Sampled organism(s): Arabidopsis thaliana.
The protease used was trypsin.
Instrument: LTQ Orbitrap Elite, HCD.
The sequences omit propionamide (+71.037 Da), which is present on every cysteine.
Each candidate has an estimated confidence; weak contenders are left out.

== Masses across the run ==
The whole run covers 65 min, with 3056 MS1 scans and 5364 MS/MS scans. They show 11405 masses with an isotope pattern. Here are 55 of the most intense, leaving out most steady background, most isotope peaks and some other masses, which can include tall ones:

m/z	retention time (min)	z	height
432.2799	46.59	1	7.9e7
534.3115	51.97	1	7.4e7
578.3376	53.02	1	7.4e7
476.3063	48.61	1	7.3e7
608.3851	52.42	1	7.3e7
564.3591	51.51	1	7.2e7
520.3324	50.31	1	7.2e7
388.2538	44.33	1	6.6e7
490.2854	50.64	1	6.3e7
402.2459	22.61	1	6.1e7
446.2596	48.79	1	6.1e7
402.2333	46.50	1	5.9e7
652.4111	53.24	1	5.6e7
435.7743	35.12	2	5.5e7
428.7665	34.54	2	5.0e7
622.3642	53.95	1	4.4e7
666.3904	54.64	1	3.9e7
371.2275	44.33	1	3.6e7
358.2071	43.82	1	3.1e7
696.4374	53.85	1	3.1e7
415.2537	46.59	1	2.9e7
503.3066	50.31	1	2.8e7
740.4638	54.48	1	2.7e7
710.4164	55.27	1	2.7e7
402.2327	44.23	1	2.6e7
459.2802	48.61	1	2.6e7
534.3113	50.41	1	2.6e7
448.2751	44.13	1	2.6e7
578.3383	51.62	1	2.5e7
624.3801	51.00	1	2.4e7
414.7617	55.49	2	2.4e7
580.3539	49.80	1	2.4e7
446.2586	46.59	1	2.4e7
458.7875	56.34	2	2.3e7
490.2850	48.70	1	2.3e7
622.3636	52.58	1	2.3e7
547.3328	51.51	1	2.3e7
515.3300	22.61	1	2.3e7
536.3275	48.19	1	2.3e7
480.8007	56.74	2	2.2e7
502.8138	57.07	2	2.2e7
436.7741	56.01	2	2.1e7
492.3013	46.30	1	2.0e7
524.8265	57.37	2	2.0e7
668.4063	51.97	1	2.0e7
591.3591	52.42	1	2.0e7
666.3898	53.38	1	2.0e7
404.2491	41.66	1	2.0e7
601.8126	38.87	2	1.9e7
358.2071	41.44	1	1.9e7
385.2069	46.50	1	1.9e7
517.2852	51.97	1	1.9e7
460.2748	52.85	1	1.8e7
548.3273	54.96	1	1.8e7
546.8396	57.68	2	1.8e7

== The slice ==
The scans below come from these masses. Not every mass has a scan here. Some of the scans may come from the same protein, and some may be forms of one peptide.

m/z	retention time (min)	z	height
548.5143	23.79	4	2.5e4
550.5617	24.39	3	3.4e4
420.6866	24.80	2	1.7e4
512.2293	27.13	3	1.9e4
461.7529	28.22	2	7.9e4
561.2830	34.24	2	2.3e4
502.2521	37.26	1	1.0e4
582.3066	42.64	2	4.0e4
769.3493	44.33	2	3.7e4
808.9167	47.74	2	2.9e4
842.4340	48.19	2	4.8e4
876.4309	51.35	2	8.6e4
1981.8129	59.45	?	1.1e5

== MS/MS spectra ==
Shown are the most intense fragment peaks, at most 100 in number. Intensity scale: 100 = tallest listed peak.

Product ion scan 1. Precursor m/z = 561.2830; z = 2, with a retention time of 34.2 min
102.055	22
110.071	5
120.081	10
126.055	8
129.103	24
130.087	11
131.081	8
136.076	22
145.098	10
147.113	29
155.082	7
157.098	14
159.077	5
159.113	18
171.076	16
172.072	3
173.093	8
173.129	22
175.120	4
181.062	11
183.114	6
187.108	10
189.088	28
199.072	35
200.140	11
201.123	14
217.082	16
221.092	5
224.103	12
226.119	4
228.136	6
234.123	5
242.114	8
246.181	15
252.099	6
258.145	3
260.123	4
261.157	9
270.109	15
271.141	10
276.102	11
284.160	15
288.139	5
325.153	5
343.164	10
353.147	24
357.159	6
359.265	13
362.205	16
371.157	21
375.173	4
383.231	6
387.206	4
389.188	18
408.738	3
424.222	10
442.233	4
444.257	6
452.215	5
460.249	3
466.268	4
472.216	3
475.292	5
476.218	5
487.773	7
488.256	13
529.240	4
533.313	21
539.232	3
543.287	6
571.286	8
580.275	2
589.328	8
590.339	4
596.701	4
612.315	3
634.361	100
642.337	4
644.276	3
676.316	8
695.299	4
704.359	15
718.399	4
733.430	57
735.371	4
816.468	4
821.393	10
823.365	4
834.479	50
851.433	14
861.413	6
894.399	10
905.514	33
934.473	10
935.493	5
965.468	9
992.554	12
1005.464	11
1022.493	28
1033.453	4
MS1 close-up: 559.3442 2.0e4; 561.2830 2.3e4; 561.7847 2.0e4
Best candidate: VGNFDNLTNK
Reliability: 0.99
Source protein: TLR4 regulator/MIR-interacting MSAP protein (At1g42480, F4I9G7)
Annotation: imm F (120.081) | a2 (129.103) | y1-NH3 (130.087) | y1 (147.113) | b2 (157.098) | y2 (261.157) | b3 (271.141) | y3 (362.205) | y4 (475.292) | y5 (589.328) | y6 (704.359) | y7 (851.433) | b8 (861.413) | y8 (965.468) | y9-NH3 (1005.464) | y9 (1022.493)

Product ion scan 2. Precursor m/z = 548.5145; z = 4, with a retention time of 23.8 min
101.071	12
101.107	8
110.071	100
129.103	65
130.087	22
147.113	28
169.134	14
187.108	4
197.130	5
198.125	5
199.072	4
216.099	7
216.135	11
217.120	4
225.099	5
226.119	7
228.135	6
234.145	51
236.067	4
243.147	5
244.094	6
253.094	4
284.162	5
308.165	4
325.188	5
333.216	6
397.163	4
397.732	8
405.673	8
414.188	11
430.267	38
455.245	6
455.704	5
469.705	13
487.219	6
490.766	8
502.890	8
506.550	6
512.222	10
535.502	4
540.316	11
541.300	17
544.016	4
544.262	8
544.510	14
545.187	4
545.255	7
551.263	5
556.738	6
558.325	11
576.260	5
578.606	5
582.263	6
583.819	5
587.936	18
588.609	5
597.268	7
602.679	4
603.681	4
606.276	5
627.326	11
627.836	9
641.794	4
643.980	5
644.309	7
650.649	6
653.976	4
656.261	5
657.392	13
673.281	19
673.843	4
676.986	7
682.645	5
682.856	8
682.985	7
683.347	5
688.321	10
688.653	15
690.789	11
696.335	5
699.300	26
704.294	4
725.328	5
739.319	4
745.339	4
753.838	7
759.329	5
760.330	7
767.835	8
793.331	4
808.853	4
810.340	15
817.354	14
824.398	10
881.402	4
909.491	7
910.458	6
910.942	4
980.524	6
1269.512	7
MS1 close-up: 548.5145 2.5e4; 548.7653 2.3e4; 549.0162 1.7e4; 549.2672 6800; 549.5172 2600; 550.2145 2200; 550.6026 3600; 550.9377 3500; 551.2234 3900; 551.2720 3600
Best candidate: KNEDADHQSSVADHVQPVSK
Reliability: 0.99
Source protein: Transcription factor 25 (At2g46900, A0A178VSX5)
Annotation: imm Q (101.071) | a1 (101.107) | imm H (110.071) | y1-H2O (129.103) | y1-NH3 (130.087) | y1 (147.113) | internal PV-CO (169.134) | internal SV (187.108) | internal PV (197.130) | internal QS (216.099) | y2-H2O (216.135) | y2-NH3 (217.120) | internal DH-CO (225.099) | b2-NH3 (226.119) | internal VQ (228.135) | y2 (234.145) | b2 (243.147) | internal NE (244.094) | internal DH (253.094) | internal PVS (284.162) | internal VQP (325.188) | y3 (333.216) | b7-NH3++ (397.163) | y7++ (397.732) | b7++ (405.673) | y4 (430.267) | y8++ (455.245) | b8++ (469.705) | b4 (487.219) | y9++ (490.766) | b14+++ (512.222) | y5-H2O (540.316) | y5-NH3 (541.300) | prec-H2O++++ (544.016) | prec-NH3++++ (544.262) | prec-NH3++++ M+1 (544.510) | b15+++ (545.255) | b10++ (556.738) | y5 (558.325) | y11++ (583.819) | b16+++ (587.936) | b11-H2O++ (597.268) | b11++ (606.276) | y12++ (627.326) | b12++ (641.794) | b6-NH3 (656.261) | y6 (657.392) | b6 (673.281) | y13-NH3++ (682.856) | y19+++ (688.321) | y19+++ M+1 (688.653) | b13-NH3++ (690.789) | b13++ (699.300) | b14-NH3++ (759.329) | b14++ (767.835) | b7-NH3 (793.331) | b15-NH3++ (808.853) | b7 (810.340) | b15++ (817.354) | b16++ (881.402) | y8 (909.491) | y9 (980.524)

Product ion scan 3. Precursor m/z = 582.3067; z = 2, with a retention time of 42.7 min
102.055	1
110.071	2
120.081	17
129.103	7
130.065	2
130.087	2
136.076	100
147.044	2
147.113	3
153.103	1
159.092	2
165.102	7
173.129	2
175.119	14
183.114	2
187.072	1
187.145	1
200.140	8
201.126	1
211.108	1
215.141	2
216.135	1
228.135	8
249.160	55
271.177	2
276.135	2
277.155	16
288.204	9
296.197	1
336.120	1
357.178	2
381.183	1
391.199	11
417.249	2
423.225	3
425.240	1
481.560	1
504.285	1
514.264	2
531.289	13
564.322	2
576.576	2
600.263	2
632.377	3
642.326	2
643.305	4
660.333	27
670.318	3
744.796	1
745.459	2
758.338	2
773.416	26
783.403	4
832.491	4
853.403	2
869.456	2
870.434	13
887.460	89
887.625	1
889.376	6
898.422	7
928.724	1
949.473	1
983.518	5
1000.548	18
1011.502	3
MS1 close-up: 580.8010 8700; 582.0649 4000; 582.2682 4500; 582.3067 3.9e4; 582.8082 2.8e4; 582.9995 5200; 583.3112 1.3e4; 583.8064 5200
Best candidate: YLNLENELR
Reliability: 0.99
Source protein: Transcription factor 25 (At2g46900, A0A178VSX5)
Annotation: imm E (102.055) | imm Y (136.076) | y1 (175.119) | internal LN-CO (200.140) | internal LN (228.135) | a2 (249.160) | y2-NH3 (271.177) | b2 (277.155) | y2 (288.204) | internal NLE (357.178) | b3 (391.199) | y3 (417.249) | b4 (504.285) | y4-NH3 (514.264) | y4 (531.289) | y5-H2O (642.326) | y5-NH3 (643.305) | y5 (660.333) | y6 (773.416) | y7-H2O (869.456) | y7-NH3 (870.434) | y7 (887.460) | y8-NH3 (983.518) | y8 (1000.548)

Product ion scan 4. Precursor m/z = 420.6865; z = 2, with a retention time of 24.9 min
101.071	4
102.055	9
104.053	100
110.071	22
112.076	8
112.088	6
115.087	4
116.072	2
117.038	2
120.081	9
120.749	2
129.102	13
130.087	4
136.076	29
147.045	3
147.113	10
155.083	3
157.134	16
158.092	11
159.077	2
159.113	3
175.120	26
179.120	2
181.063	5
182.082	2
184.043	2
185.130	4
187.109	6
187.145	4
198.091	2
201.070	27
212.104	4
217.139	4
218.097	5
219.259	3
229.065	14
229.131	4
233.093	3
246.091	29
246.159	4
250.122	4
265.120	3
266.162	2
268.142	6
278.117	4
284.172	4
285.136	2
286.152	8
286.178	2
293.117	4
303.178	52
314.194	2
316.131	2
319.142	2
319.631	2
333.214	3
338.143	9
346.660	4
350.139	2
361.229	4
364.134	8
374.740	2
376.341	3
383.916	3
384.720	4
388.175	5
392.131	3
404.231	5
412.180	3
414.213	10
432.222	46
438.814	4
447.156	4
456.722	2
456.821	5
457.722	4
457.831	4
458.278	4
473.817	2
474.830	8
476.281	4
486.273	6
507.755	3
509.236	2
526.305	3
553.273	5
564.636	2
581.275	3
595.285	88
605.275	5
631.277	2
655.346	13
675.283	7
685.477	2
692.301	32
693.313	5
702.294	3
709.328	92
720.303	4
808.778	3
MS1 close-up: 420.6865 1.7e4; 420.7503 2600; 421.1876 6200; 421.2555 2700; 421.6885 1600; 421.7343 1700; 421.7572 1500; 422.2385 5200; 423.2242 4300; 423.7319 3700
Best candidate: MNYEGAR
Reliability: 0.99
Source protein: Protein PLASTID MOVEMENT IMPAIRED 1 (PMI1, Q9C8E6)
Annotation: imm E (102.055) | imm M (104.053) | imm R-NH3 (112.088) | imm Y (136.076) | y1-NH3 (158.092) | y1 (175.120) | a2 (218.097) | b2-NH3 (229.065) | y2-NH3 (229.131) | b2 (246.091) | y2 (246.159) | internal YE-CO (265.120) | y3-NH3 (286.152) | internal YE (293.117) | y3 (303.178) | internal YEG (350.139) | b3-NH3 (392.131) | prec-NH3++ (412.180) | y4-H2O (414.213) | y4 (432.222) | y5 (595.285) | y6-NH3 (692.301) | y6 (709.328)

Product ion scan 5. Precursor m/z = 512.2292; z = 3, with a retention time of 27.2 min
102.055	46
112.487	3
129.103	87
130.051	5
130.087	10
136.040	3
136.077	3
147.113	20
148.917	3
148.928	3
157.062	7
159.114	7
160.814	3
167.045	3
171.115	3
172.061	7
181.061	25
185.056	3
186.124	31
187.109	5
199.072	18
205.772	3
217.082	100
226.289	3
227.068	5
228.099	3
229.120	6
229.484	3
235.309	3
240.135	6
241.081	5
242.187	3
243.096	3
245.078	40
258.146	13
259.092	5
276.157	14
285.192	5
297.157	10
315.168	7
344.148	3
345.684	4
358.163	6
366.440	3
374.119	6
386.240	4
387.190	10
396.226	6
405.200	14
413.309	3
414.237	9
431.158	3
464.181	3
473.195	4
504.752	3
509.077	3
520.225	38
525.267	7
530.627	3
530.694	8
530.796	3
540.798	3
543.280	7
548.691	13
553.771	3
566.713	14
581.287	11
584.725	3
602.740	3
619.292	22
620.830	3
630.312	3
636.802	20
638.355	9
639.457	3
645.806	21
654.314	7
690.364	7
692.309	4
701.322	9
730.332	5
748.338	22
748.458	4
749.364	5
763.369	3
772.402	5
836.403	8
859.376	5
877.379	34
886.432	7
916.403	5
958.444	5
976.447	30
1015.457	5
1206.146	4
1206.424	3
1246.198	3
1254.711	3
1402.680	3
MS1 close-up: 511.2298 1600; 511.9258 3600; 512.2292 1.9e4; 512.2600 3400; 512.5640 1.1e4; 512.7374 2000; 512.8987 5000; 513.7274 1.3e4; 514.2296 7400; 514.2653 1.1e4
Best candidate: DEEGKVEEVDEEK
Reliability: 0.99
Source protein: Heat shock protein 90-2 (HSP90-2, P55737) (or a close relative)
Annotation: imm E (102.055) | y1-H2O (129.103) | y1-NH3 (130.087) | y1 (147.113) | internal GK (186.124) | a2 (217.082) | b2-H2O (227.068) | internal VE (229.120) | internal EE-H2O (241.081) | b2 (245.078) | y2-H2O (258.146) | internal EE (259.092) | y2 (276.157) | internal GKV (285.192) | internal EGK-H2O (297.157) | internal EGK (315.168) | internal EVD (344.148) | internal VEE (358.163) | b3 (374.119) | y3-H2O (387.190) | y3 (405.200) | internal EGKV (414.237) | y4 (520.225) | y10++ (581.287) | y5 (619.292) | y11-H2O++ (636.802) | y11++ (645.806) | y12-H2O++ (701.322) | y6-H2O (730.332) | y6 (748.338) | y7-H2O (859.376) | y7 (877.379) | b8 (916.403) | y8-H2O (958.444) | y8 (976.447) | b9 (1015.457)

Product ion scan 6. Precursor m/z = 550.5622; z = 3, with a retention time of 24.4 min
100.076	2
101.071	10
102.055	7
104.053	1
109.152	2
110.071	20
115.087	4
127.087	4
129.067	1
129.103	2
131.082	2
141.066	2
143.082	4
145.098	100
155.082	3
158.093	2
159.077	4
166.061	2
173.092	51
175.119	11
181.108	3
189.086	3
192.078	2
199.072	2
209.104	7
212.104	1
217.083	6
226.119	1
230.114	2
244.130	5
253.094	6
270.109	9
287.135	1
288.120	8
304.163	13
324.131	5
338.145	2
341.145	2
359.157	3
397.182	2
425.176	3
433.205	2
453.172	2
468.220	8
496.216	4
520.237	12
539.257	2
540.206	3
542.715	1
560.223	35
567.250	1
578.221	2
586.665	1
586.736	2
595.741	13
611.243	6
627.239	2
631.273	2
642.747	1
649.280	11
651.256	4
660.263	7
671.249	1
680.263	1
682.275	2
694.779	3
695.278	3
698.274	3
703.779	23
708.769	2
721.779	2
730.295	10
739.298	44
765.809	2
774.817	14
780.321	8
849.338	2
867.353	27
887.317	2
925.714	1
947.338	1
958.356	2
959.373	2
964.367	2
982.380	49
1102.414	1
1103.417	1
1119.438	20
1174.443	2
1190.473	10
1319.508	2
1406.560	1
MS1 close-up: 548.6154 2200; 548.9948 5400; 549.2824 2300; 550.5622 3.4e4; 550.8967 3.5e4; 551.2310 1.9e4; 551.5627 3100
Best candidate: TAASEAHDSMESEER
Reliability: 0.99
Source protein: RRM domain-containing protein (C24_LOCUS15513, A0A5S9XK88)
Annotation: imm E (102.055) | imm M (104.053) | imm H (110.071) | internal AA-CO (115.087) | internal AS-CO (131.082) | internal AS-H2O (141.066) | internal AA (143.082) | a2 (145.098) | b2-H2O (155.082) | y1-NH3 (158.093) | internal AS (159.077) | b2 (173.092) | y1 (175.119) | internal AH-CO (181.108) | internal SE-CO (189.086) | internal SE-H2O (199.072) | internal AH (209.104) | internal AAS-H2O (212.104) | internal SE (217.083) | b3-H2O (226.119) | internal AAS (230.114) | b3 (244.130) | internal HD (253.094) | internal ASE-H2O (270.109) | y2-NH3 (287.135) | internal ASE (288.120) | y2 (304.163) | internal AHD (324.131) | internal EAH (338.145) | internal AASE (359.157) | y7-H2O++ (425.176) | y3 (433.205) | internal EAHD (453.172) | y4 (520.237) | y9++ (560.223) | y10-H2O++ (586.736) | y10++ (595.741) | y5-H2O (631.273) | y5 (649.280) | y11-H2O++ (651.256) | y11++ (660.263) | y12-H2O++ (694.779) | y12-H2O++ M+1 (695.278) | y12++ (703.779) | y13-H2O++ (730.295) | y13++ (739.298) | y14-H2O++ (765.809) | y14++ (774.817) | y6 (780.321) | y7-H2O (849.338) | y7 (867.353) | y8-H2O (964.367) | y8 (982.380) | y9-NH3 (1102.414) | y9-NH3 M+1 (1103.417) | y9 (1119.438) | y10 (1190.473) | y11 (1319.508) | y12 (1406.560)

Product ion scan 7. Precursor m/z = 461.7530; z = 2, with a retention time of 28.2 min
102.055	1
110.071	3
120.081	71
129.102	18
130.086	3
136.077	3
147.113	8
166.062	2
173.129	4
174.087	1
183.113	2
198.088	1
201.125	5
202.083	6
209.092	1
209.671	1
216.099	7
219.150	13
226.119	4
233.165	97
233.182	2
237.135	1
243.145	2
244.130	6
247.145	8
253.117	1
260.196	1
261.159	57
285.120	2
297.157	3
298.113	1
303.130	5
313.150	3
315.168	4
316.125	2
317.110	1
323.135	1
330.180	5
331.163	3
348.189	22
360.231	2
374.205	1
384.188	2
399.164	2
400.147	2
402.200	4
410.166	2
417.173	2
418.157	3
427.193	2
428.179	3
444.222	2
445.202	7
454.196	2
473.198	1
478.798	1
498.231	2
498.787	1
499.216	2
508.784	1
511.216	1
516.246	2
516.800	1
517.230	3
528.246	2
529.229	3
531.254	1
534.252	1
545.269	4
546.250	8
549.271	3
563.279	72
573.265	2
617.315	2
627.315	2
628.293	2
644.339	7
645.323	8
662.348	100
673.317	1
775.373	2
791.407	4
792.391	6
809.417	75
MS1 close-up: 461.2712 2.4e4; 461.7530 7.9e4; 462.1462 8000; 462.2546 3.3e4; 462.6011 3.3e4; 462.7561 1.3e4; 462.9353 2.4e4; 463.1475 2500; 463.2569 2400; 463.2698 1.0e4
Best candidate: IFVTNSNK
Reliability: 0.99
Source protein: Serine/threonine-protein kinase SRK2B (SRK2B, Q9C958)
Annotation: imm F (120.081) | y1-H2O (129.102) | y1-NH3 (130.086) | y1 (147.113) | internal VT-CO (173.129) | internal NS-CO (174.087) | internal VT-H2O (183.113) | internal TN-H2O (198.088) | internal VT (201.125) | internal NS (202.083) | internal TN (216.099) | internal FV-CO (219.150) | a2 (233.165) | b2-H2O (243.145) | y2-NH3 (244.130) | internal FV (247.145) | b2 (261.159) | internal TNS-H2O (285.120) | internal VTN-H2O (297.157) | internal NSN-H2O (298.113) | internal TNS (303.130) | internal VTN (315.168) | internal NSN (316.125) | y3-H2O (330.180) | y3-NH3 (331.163) | y3 (348.189) | b3 (360.231) | internal VTNS (402.200) | internal TNSN (417.173) | y4-H2O (444.222) | y4-NH3 (445.202) | y5-H2O (545.269) | y5-NH3 (546.250) | y5 (563.279) | b6-H2O (644.339) | b6-NH3 (645.323) | b6 (662.348) | y7-H2O (791.407) | y7-NH3 (792.391) | y7 (809.417)

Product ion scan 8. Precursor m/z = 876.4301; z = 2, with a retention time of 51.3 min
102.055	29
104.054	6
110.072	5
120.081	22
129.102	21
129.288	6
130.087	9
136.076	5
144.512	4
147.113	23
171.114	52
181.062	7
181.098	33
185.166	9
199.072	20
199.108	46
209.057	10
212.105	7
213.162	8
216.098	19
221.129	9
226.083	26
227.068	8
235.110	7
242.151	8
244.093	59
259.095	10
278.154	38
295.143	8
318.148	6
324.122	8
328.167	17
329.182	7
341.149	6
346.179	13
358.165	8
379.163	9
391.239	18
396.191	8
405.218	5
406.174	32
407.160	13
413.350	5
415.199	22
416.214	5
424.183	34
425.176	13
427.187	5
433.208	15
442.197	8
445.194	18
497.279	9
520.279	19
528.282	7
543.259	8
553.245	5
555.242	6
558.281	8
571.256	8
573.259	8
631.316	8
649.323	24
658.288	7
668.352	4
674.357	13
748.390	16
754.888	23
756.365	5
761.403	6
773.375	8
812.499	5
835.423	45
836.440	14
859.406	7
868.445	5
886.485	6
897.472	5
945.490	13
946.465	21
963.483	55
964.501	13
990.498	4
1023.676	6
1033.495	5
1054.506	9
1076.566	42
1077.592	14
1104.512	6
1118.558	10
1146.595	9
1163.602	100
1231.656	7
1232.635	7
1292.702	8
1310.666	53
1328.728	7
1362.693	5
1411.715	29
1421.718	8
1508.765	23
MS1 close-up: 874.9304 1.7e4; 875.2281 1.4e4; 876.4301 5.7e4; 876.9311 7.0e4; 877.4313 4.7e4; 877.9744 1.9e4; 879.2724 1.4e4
Best candidate: ENPTFSLQSVEEIMK
Reliability: 0.99
Source protein: Serine/threonine-protein kinase SRK2B (SRK2B, Q9C958)
Annotation: a1 (102.055) | imm M (104.054) | imm F (120.081) | y1-H2O (129.102) | y1-NH3 (130.087) | y1 (147.113) | internal PT-CO (171.114) | internal PT-H2O (181.098) | internal PT (199.108) | internal NP (212.105) | a2 (216.098) | b2-H2O (226.083) | b2-NH3 (227.068) | internal FS (235.110) | internal LQ (242.151) | b2 (244.093) | internal EE (259.095) | y2 (278.154) | b3-NH3 (324.122) | internal PTF-H2O (328.167) | internal SLQ (329.182) | b3 (341.149) | internal PTF (346.179) | y3 (391.239) | internal SLQS (416.214) | b4-H2O (424.183) | internal PTFS (433.208) | b4 (442.197) | internal SVEE (445.194) | y4 (520.279) | b5-H2O (571.256) | y5-H2O (631.316) | y5 (649.323) | b6-H2O (658.288) | y6 (748.390) | y13++ (754.888) | y7 (835.423) | y8-NH3 (946.465) | y8 (963.483) | y9 (1076.566) | y10 (1163.602) | y11 (1310.666) | y12 (1411.715) | y13 (1508.765)

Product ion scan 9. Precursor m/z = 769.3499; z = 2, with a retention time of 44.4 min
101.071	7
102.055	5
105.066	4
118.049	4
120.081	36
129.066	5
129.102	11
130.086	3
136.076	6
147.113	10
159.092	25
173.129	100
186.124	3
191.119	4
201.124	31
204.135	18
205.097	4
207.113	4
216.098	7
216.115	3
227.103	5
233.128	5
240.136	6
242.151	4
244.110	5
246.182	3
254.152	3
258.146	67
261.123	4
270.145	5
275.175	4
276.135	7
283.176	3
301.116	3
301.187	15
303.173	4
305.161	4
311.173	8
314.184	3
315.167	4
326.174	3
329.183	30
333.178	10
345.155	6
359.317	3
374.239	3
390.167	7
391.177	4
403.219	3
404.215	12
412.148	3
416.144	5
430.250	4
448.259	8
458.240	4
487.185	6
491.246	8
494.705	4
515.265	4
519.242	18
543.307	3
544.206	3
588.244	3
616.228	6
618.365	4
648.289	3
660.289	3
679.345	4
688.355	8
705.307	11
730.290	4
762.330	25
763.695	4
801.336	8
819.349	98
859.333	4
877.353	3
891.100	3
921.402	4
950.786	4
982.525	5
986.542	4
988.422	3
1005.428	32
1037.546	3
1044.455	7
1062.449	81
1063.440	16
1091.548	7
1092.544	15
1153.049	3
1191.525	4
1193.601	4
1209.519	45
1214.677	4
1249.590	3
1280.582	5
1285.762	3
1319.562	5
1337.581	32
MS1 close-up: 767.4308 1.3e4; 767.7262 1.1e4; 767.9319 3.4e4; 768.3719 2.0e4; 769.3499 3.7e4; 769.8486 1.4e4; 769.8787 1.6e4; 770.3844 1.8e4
Best candidate: SIGAFGWGGGEDAEGK
Reliability: 0.99
Source protein: Serine/threonine-protein kinase SRK2B (SRK2B, Q9C958)
Annotation: internal GA-CO (101.071) | imm E (102.055) | imm F (120.081) | internal GA (129.066) | y1-H2O (129.102) | y1-NH3 (130.086) | y1 (147.113) | imm W (159.092) | a2 (173.129) | y2-H2O (186.124) | b2 (201.124) | y2 (204.135) | internal FG (205.097) | internal GW-CO (216.115) | b3-H2O (240.136) | internal IGA (242.151) | internal GW (244.110) | b3 (258.146) | internal GAF (276.135) | internal GGGE (301.116) | a4 (301.187) | b4-H2O (311.173) | y3-H2O (315.167) | b4 (329.183) | y3 (333.178) | internal FGW (391.177) | y4 (404.215) | b5-H2O (458.240) | y10-NH3++ (494.705) | b6-H2O (515.265) | y5 (519.242) | y6 (648.289) | y14-H2O++ (660.289) | y7 (705.307) | y8 (762.330) | y9-H2O (801.336) | y9 (819.349) | y10 (1005.428) | y11 (1062.449) | y12 (1209.519) | y14-H2O (1319.562) | y14 (1337.581)

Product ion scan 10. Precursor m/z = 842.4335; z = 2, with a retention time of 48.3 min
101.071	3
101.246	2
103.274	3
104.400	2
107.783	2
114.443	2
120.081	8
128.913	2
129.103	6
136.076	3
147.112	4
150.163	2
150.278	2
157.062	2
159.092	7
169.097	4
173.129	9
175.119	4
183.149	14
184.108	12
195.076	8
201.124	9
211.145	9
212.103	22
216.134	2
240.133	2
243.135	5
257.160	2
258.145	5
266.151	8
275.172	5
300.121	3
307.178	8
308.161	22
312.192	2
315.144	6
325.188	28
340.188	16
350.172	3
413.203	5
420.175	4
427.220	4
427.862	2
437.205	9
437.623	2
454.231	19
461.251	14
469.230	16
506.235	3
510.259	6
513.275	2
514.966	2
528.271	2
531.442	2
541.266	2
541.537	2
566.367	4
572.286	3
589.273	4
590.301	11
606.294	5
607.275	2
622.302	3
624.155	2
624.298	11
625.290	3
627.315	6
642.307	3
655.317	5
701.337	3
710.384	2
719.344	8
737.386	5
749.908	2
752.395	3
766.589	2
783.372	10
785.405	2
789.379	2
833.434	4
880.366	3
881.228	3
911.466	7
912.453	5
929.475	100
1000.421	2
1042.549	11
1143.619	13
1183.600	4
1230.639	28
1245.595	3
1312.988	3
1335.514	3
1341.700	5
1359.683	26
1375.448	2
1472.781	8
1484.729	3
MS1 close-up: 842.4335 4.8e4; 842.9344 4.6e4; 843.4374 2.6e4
Best candidate: NPLESTIPLEEWQK
Reliability: 0.99
Source protein: Protein PLASTID MOVEMENT IMPAIRED 1 (PMI1, Q9C8E6)
Annotation: imm Q (101.071) | y1-H2O (129.103) | y1 (147.112) | imm W (159.092) | internal PL-CO (183.149) | a2 (184.108) | b2-NH3 (195.076) | internal PL (211.145) | b2 (212.103) | internal LE (243.135) | y2-H2O (257.160) | y2-NH3 (258.145) | y2 (275.172) | b3-H2O (307.178) | b3-NH3 (308.161) | internal TIP (312.192) | internal WQ (315.144) | b3 (325.188) | internal PLE (340.188) | internal PLES (427.220) | b4-NH3 (437.205) | b4 (454.231) | y3 (461.251) | internal PLEE (469.230) | y8-NH3++ (513.275) | internal PLEST (528.271) | b5 (541.266) | y4-H2O (572.286) | y4 (590.301) | b6-H2O (624.298) | b6-NH3 (625.290) | b6 (642.307) | y5-H2O (701.337) | y5 (719.344) | b7-H2O (737.386) | internal PLEEWQ (783.372) | y13++ (785.405) | prec-H2O++ (833.434) | y7-H2O (911.466) | y7-NH3 (912.453) | y7 (929.475) | y8 (1042.549) | y9 (1143.619) | y10 (1230.639) | y11 (1359.683) | y12 (1472.781)

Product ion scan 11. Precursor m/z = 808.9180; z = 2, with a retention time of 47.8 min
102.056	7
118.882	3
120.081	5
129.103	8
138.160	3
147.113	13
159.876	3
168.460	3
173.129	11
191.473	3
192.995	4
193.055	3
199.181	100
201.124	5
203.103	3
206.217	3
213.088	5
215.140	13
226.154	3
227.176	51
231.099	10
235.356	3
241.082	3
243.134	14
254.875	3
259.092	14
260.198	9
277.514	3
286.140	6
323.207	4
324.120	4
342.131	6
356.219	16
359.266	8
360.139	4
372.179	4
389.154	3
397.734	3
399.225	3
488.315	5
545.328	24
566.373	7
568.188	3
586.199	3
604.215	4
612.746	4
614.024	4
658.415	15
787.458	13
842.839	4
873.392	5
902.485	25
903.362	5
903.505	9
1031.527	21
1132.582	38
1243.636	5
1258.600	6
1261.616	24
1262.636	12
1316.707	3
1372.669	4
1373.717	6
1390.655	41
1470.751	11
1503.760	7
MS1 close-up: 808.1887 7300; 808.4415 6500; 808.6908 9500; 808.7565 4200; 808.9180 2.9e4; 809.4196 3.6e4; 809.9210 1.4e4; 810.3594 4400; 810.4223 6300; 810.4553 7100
Best candidate: LLEETEDELGEVIK
Reliability: 0.99
Source protein: TLR4 regulator/MIR-interacting MSAP protein (At1g42480, F4I9G7)
Annotation: imm E (102.056) | y1-H2O (129.103) | y1 (147.113) | a2 (199.181) | internal ET-CO (203.103) | internal ET-H2O (213.088) | internal LE-CO (215.140) | b2 (227.176) | internal ET (231.099) | internal EE-H2O (241.082) | internal LE (243.134) | internal EE (259.092) | y2 (260.198) | internal GEV (286.140) | internal EET-H2O (342.131) | b3 (356.219) | y3 (359.266) | internal EET (360.139) | internal LEE (372.179) | internal LGEV (399.225) | y5 (545.328) | y6 (658.415) | y7 (787.458) | y8 (902.485) | y9 (1031.527) | y10 (1132.582) | y11 (1261.616) | y12 (1390.655) | y13 (1503.760)

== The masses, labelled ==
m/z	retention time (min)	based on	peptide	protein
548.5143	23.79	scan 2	KNEDADHQSSVADHVQPVSK	Transcription factor 25 (A0A178VSX5)
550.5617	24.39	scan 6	TAASEAHDSMESEER	RRM domain-containing protein (A0A5S9XK88)
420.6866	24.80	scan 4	MNYEGAR	PMI1
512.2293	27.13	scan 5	DEEGKVEEVDEEK	HSP90-2 (or a close relative)
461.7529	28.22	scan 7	IFVTNSNK	SRK2B
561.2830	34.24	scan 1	VGNFDNLTNK	TLR4 regulator/MIR-interacting MSAP protein (F4I9G7)
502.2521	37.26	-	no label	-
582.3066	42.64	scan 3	YLNLENELR	Transcription factor 25 (A0A178VSX5)
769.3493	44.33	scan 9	SIGAFGWGGGEDAEGK	SRK2B
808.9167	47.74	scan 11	LLEETEDELGEVIK	TLR4 regulator/MIR-interacting MSAP protein (F4I9G7)
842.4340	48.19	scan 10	NPLESTIPLEEWQK	PMI1
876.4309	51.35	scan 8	ENPTFSLQSVEEIMK	SRK2B
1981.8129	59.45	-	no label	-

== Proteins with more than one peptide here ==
- Scans 1 and 11: 2 peptides of TLR4 regulator/MIR-interacting MSAP protein (At1g42480, F4I9G7). These scans cover residues 103-112 and 129-142 of its 182 residues.
- Scans 2 and 3: 2 peptides of Transcription factor 25 (At2g46900, A0A178VSX5). These scans cover residues 64-83 and 151-159 of its 627 residues.
- Scans 4 and 10: 2 peptides of Protein PLASTID MOVEMENT IMPAIRED 1 (PMI1, Q9C8E6). These scans cover residues 251-257 and 708-721 of its 843 residues.
- Scans 7, 8 and 9: 3 peptides of Serine/threonine-protein kinase SRK2B (SRK2B, Q9C958). These scans cover residues 240-247, 280-294 and 308-323 of its 361 residues.